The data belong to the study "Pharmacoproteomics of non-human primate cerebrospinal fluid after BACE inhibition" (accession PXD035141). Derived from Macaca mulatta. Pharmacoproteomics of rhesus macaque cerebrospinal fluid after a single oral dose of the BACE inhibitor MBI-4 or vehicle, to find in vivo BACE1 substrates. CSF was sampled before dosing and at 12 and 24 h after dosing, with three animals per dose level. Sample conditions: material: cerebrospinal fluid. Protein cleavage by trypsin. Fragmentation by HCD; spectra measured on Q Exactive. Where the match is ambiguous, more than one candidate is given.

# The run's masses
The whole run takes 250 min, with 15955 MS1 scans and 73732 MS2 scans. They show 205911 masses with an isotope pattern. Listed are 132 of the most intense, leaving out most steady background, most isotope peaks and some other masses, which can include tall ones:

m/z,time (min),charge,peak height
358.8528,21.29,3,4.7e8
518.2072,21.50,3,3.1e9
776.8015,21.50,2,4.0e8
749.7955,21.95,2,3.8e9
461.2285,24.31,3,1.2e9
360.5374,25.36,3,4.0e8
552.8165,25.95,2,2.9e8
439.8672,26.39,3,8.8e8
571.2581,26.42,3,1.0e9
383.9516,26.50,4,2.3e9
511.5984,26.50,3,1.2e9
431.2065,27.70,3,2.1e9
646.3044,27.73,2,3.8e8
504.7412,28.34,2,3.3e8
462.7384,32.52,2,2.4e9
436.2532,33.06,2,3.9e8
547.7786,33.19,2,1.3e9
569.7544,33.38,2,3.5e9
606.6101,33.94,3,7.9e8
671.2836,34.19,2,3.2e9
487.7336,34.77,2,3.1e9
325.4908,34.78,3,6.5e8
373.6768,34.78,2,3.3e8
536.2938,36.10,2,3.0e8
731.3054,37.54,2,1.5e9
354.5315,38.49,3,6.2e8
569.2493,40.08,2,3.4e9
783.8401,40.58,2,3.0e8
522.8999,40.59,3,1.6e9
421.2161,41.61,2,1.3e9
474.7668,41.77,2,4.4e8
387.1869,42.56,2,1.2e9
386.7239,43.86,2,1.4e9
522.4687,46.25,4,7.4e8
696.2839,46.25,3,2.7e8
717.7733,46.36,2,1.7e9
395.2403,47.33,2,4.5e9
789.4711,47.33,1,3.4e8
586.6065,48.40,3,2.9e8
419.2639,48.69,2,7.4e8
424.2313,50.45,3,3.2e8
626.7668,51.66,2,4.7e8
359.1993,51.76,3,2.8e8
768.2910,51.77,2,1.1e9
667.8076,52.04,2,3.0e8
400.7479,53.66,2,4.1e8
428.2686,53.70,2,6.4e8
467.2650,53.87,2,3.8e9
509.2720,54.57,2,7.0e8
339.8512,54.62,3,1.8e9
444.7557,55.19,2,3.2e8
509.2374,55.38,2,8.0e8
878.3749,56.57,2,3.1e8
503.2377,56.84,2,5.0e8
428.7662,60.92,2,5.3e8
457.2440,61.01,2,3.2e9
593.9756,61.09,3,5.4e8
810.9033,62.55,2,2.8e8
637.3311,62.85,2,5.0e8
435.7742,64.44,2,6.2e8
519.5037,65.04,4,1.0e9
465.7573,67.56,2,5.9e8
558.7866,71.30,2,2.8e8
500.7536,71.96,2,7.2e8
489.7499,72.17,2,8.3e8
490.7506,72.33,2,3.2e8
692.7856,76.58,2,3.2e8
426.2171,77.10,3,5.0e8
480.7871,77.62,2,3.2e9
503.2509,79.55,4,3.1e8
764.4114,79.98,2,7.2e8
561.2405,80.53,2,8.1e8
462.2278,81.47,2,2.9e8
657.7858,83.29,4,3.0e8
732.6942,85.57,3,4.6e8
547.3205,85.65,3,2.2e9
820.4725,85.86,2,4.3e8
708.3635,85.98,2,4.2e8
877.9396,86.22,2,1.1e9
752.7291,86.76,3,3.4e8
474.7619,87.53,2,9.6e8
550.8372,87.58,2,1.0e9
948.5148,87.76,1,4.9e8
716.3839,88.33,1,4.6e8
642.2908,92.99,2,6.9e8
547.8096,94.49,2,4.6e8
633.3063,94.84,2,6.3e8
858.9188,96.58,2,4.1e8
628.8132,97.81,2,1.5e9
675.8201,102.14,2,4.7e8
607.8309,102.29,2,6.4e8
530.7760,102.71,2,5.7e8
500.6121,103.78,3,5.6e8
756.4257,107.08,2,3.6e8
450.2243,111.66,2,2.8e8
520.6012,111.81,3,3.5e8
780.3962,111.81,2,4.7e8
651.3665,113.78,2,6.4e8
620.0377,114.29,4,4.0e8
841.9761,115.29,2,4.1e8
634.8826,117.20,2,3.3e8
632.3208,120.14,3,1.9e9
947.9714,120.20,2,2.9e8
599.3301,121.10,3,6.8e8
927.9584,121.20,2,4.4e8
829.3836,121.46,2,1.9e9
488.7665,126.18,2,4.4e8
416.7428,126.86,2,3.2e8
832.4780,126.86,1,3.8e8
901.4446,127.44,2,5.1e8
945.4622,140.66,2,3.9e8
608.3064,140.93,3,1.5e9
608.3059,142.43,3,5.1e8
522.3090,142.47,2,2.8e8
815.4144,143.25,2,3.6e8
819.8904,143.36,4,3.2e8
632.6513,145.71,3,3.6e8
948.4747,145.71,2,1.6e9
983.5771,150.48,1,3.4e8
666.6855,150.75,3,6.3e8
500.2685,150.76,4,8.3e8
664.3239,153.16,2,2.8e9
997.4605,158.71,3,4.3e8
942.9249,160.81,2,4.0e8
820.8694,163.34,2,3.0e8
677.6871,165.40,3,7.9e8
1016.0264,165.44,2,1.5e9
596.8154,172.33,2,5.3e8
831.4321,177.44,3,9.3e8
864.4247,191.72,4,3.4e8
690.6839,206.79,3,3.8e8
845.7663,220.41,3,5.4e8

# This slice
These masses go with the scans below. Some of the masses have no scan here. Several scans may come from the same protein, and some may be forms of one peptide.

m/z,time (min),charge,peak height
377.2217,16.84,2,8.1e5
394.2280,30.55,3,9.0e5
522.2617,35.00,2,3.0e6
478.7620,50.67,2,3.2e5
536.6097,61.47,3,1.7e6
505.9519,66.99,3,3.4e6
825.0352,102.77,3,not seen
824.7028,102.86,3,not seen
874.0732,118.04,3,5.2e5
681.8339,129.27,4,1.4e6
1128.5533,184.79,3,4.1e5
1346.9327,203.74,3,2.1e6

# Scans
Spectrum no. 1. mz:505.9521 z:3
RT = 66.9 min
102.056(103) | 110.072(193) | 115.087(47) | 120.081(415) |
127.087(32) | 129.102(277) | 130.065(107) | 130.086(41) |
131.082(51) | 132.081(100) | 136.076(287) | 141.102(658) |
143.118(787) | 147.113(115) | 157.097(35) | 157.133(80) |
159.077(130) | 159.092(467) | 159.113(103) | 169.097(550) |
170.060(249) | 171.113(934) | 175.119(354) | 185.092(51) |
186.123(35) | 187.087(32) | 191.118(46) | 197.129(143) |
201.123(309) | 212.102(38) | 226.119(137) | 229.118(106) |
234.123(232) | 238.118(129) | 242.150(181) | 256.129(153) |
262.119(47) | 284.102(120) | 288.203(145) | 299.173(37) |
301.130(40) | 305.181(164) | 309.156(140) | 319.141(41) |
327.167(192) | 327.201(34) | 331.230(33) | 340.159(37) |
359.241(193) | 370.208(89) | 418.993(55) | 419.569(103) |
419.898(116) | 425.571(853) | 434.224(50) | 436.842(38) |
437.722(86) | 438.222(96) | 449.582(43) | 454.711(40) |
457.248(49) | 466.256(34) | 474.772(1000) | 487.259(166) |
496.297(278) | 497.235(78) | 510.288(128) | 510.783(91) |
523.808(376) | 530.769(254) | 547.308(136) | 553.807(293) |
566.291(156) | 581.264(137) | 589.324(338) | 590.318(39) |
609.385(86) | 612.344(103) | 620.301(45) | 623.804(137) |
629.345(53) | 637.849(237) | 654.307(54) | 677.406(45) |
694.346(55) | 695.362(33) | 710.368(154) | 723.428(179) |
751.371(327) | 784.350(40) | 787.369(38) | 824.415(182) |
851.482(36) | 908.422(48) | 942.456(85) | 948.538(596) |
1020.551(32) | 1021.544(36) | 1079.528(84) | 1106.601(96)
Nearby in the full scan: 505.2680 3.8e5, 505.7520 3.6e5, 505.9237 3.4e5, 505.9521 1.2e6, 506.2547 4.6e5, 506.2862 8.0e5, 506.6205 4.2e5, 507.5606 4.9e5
Ranking:
1) GLAPASAPQNLHAIR	99%
Labelled peaks:
110.072	immonium H
143.118	a2
171.113	b2
175.119	y1
238.118	internal PAS-H2O
242.150	b3
256.129	internal PAS
288.203	y2
327.167	internal APAS
340.159	internal PQN
359.241	y3
425.571	y12³⁺
466.256	y8-NH3²⁺
474.772	y8²⁺
496.297	y4
510.288	y9²⁺
553.807	y10²⁺
589.324	y11²⁺
609.385	y5
629.345	y12-NH3²⁺
637.849	y12²⁺
723.428	y6
851.482	y7
948.538	y8
1020.551	b11
1106.601	y10

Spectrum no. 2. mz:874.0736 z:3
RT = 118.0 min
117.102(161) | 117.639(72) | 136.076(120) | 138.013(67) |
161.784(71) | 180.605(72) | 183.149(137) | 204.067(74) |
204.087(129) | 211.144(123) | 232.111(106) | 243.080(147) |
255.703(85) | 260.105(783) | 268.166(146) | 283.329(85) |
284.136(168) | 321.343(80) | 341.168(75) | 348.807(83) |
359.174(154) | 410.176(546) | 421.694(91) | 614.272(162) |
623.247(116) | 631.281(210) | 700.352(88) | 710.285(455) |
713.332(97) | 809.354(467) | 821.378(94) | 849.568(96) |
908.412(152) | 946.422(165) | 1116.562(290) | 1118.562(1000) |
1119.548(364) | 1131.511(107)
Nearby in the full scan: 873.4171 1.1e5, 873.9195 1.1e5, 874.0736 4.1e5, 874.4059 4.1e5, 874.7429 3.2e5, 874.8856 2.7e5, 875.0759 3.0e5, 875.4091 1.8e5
Ranking:
1) VC(cam)VSNAVGC(cam)GPWSQPLVVSSHDHAG	90%
Labelled peaks:
183.149	internal PL-CO
211.144	internal PL
232.111	a2
260.105	b2
284.136	y3
341.168	b3-H2O
359.174	b3
614.272	b6-NH3
623.247	y6
631.281	b6
710.285	y7
713.332	b7-NH3
809.354	y8
908.412	y9
1118.562	y11
1131.511	y22²⁺

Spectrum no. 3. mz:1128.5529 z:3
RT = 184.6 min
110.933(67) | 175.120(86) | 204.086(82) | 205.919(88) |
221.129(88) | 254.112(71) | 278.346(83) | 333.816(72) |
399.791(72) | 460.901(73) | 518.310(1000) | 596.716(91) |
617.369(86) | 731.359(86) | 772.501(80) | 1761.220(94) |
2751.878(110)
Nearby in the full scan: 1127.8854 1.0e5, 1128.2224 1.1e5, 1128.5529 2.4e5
Ranking:
1) FTSQPEPSSVYAGNSAILNC(cam)EVNADLVPFVR picked at isotope +2	50%
Labelled peaks:
175.120	y1
221.129	a2
518.310	y4
617.369	y5

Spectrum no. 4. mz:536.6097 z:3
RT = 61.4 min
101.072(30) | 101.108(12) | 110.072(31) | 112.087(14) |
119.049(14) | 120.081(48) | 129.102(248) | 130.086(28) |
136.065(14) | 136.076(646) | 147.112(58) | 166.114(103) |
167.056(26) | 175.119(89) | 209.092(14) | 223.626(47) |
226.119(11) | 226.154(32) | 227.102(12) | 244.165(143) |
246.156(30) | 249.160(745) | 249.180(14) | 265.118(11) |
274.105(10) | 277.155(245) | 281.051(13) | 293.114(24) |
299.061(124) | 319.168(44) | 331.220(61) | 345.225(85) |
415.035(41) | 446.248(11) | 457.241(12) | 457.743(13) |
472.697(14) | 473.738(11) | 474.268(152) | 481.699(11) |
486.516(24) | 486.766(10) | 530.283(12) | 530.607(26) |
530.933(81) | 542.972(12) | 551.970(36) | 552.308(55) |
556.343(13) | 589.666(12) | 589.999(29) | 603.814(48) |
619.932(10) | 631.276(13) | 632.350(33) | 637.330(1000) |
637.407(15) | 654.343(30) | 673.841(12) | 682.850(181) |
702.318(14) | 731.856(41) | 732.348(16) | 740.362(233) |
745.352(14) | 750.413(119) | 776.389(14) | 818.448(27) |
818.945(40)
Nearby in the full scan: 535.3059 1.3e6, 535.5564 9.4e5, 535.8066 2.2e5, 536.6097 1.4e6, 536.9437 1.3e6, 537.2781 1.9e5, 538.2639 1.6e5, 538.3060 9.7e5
Ranking:
1) KDGTFLNLASDDRR	99%
Labelled peaks:
101.108	a1
112.087	immonium R-NH3
120.081	immonium F
166.114	y2²⁺
175.119	y1
223.626	y3²⁺
226.119	b2-H2O
227.102	b2-NH3
274.105	internal DGT
331.220	y2
446.248	y3
473.738	y8²⁺
530.283	y9²⁺
530.607	p-H2O³⁺
530.933	p-NH3³⁺
603.814	y10²⁺
631.276	y5-NH3
654.343	y11²⁺
673.841	y12-H2O²⁺
682.850	y12²⁺
702.318	y6-NH3
731.856	y13-NH3²⁺
740.362	y13²⁺
776.389	b7

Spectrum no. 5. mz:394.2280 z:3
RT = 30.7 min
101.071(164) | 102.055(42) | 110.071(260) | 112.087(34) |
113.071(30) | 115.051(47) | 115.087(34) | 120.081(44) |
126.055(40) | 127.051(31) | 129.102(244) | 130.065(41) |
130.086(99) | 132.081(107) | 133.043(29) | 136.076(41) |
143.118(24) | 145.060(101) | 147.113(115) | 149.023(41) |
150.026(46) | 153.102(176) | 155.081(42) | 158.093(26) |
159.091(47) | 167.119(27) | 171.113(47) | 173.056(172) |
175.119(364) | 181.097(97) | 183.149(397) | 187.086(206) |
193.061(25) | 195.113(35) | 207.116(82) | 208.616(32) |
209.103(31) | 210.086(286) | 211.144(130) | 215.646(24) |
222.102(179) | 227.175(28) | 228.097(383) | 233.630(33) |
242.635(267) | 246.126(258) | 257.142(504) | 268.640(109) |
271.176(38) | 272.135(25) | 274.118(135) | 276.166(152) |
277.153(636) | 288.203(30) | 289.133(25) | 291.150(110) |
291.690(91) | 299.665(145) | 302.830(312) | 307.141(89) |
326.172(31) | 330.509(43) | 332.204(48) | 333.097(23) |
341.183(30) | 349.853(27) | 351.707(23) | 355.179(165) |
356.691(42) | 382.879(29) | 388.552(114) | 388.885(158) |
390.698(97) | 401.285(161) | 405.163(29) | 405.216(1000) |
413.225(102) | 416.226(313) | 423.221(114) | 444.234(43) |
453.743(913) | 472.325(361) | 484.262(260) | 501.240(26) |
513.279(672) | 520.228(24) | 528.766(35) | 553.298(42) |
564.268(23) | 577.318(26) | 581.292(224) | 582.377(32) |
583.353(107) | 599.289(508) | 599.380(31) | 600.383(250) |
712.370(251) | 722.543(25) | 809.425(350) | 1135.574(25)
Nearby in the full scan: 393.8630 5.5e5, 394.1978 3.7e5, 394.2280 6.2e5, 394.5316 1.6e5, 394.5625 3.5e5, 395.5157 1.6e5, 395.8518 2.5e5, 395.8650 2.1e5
Ranking:
1) RTWHQALLR	99%
Labelled peaks:
101.071	immonium Q
110.071	immonium H
112.087	immonium R-NH3
158.093	y1-NH3
159.091	immonium W
175.119	y1
271.176	y2-NH3
288.203	y2
291.150	b4²⁺
355.179	b5²⁺
388.552	p-NH3³⁺
388.885	p-NH3³⁺ iso1
390.698	b6²⁺
401.285	y3
444.234	b3
472.325	y4
553.298	a4
564.268	b4-NH3
581.292	b4
583.353	y5-NH3
600.383	y5
Probably mixed in: DGTPPIDAHTR [z=3] - b2 173.056, y2 276.166, y3 413.225, y4 484.262, y5 599.289, y6 712.370, y7 809.425

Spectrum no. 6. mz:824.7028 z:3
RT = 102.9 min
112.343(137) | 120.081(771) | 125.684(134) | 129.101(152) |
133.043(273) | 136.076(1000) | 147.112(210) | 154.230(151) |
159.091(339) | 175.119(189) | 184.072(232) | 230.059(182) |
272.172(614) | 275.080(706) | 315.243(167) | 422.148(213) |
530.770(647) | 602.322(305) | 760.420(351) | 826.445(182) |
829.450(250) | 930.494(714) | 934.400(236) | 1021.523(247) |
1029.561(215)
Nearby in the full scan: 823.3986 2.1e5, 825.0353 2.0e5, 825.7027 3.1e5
Ranking:
1) C(cam)NFYDNKDPEC(cam)VTNLQEVAR	90%
Labelled peaks:
120.081	immonium F
133.043	a1
136.076	immonium Y
175.119	y1
275.080	b2
422.148	b3
602.322	y5
829.450	y7
930.494	y8
1029.561	y9

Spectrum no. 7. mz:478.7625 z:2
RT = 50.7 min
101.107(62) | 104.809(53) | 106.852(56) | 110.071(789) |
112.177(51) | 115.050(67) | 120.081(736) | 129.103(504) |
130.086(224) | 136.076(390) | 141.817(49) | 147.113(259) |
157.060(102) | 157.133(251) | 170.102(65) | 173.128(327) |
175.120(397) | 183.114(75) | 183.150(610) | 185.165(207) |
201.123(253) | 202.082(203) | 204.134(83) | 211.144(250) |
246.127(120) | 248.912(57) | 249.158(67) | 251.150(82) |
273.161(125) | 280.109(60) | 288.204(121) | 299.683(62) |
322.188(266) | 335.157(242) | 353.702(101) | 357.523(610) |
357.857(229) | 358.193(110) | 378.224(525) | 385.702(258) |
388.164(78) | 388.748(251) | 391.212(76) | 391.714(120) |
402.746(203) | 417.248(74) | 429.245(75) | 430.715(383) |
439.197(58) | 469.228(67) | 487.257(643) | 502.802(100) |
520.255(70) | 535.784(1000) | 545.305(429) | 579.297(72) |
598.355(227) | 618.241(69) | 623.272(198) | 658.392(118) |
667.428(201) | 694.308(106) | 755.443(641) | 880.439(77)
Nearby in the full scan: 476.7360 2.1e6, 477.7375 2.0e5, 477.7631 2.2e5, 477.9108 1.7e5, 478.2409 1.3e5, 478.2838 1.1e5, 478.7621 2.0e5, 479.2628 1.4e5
Ranking:
1) SNPIQEIR	99%
Labelled peaks:
175.120	y1
202.082	b2
273.161	y4²⁺
288.204	y2
378.224	y6²⁺
417.248	y3
545.305	y4
658.392	y5
755.443	y6

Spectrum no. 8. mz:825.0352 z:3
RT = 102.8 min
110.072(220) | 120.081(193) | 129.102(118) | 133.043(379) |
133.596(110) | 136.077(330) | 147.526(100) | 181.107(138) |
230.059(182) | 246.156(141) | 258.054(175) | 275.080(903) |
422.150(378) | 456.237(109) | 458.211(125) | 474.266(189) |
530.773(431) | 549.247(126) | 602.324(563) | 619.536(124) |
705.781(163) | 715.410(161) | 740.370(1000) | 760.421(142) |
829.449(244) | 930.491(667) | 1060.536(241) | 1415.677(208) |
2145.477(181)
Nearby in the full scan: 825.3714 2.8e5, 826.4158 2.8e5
Ranking:
1) C(cam)NFYDNKDPEC(cam)VTNLQEVAR picked at isotope +1	90%
Labelled peaks:
120.081	immonium F
133.043	a1
136.077	immonium Y
246.156	y2
258.054	b2-NH3
275.080	b2
422.150	b3
474.266	y4
602.324	y5
715.410	y6
829.449	y7
930.491	y8
1415.677	y12

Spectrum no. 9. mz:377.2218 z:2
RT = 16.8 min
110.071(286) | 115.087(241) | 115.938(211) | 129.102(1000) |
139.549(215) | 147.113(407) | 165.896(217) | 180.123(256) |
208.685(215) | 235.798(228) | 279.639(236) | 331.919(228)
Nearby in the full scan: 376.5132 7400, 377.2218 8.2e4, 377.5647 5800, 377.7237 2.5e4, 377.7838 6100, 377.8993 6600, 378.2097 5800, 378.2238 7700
Ranking:
1) KGNVAHK	40%
Labelled peaks:
110.071	immonium H
129.102	y1-H2O
147.113	y1

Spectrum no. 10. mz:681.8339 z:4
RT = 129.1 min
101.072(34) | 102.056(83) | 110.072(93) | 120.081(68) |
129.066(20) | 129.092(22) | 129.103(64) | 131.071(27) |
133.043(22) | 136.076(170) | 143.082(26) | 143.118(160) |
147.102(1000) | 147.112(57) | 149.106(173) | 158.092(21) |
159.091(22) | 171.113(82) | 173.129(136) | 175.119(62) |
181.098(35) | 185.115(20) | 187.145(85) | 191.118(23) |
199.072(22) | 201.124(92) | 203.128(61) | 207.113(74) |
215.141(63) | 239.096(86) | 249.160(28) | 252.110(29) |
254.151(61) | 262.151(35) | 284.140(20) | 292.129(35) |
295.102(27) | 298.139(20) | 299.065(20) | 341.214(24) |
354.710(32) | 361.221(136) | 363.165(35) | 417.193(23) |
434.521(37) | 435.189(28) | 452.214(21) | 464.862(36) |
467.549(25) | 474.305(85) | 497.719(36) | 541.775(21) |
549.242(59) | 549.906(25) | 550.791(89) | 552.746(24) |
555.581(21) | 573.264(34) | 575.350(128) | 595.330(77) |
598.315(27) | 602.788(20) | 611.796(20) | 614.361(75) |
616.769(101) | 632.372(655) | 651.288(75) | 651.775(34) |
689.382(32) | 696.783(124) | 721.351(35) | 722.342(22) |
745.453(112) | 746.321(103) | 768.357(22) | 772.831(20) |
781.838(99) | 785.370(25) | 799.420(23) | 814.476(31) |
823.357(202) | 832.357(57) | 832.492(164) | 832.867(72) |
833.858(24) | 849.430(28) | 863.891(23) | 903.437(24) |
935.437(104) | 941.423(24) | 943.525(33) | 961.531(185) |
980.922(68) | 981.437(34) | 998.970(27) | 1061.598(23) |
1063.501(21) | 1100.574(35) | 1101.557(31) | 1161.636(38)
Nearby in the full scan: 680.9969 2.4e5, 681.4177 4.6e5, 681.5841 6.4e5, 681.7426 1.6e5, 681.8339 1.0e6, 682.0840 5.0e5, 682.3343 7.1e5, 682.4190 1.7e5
Ranking:
1) HNKPDEGYYQC(cam)VATVESLGTIVSR picked at isotope +1	99%
Labelled peaks:
101.072	immonium Q
102.056	immonium E
110.072	immonium H
133.043	immonium C(cam)
136.076	immonium Y
143.118	internal VA-CO
158.092	y1-NH3
171.113	internal VA
173.129	internal TV-CO
175.119	y1
187.145	internal TI-CO
201.124	internal TV
215.141	internal TI
252.110	b2
262.151	y2
292.129	internal YQ
361.221	y3
464.862	b11³⁺
474.305	y4
552.746	b9²⁺
575.350	y5
614.361	y6-H2O
616.769	b10²⁺
632.372	y6
696.783	b11²⁺
745.453	y7
746.321	b12²⁺
772.831	b13-H2O²⁺
781.838	b13²⁺
814.476	y8-H2O
823.357	b14-H2O²⁺
832.357	b14²⁺
832.492	y8
941.423	b8
943.525	y9-H2O
961.531	y9
980.922	b17-H2O²⁺
981.437	b17-NH3²⁺
1161.636	y11

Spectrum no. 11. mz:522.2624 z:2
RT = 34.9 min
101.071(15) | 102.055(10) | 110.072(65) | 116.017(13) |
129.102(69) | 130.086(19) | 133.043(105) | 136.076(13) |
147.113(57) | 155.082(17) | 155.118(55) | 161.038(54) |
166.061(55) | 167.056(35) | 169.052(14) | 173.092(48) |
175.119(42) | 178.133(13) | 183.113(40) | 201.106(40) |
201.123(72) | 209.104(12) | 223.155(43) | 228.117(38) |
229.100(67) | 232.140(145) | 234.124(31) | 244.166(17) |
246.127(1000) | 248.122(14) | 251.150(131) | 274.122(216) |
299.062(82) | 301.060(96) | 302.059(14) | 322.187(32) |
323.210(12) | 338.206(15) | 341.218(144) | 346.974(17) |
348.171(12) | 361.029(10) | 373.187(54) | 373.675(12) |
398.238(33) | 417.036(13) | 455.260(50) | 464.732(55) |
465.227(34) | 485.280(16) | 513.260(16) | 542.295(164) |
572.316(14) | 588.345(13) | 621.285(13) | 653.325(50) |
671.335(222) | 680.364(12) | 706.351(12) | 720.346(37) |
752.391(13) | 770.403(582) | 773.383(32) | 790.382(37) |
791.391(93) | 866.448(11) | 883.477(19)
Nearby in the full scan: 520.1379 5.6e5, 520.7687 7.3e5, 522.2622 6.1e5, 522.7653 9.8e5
Ranking:
1) C(cam)IVESGGPPK	99%
Labelled peaks:
102.055	immonium E
129.102	y1-H2O
130.086	y1-NH3
133.043	a1
147.113	y1
155.082	internal GP
244.166	y2
246.127	a2
274.122	b2
323.210	y3-H2O
341.218	y3
373.187	b3
398.238	y4
455.260	y5
513.260	p-H2O²⁺
542.295	y6
653.325	y7-H2O
671.335	y7
752.391	y8-H2O
770.403	y8

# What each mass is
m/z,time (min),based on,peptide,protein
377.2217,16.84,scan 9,KGNVAHK (only a guess),"SPOCK1, if the peptide is right"
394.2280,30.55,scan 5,RTWHQALLR,CTSA
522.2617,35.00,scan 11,C(cam)IVESGGPPK,NEO1
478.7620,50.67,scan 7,SNPIQEIR,ERP44
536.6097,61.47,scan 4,KDGTFLNLASDDRR,NEO1
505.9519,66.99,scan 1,GLAPASAPQNLHAIR,TYRO3
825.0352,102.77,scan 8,C(cam)NFYDNKDPEC(cam)VTNLQEVAR picked at isotope +1,CTSA
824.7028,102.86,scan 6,C(cam)NFYDNKDPEC(cam)VTNLQEVAR,CTSA
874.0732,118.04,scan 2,VC(cam)VSNAVGC(cam)GPWSQPLVVSSHDHAG,TYRO3
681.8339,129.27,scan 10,HNKPDEGYYQC(cam)VATVESLGTIVSR picked at isotope +1,NEO1
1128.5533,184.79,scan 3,FTSQPEPSSVYAGNSAILNC(cam)EVNADLVPFVR picked at isotope +2 (uncertain),"NEO1, if the peptide is right"
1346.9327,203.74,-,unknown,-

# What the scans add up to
- Scans 1 and 2: 2 peptides of Tyrosine-protein kinase receptor TYRO3 (TYRO3, F6T717). These scans cover residues 319-333 and 394-418 of its 890 residues.
- Scans 4, 10 and 11: 3 peptides of Neogenin (NEO1, F6X4J3). These scans cover residues 88-101, 119-142 and 221-230 of its 1465 residues. Scan 3 may belong here too.
- Scans 5, 6 and 8: 2 peptides of Carboxypeptidase (CTSA, F7G1E1). These scans cover residues 260-279 and 326-334 of its 494 residues.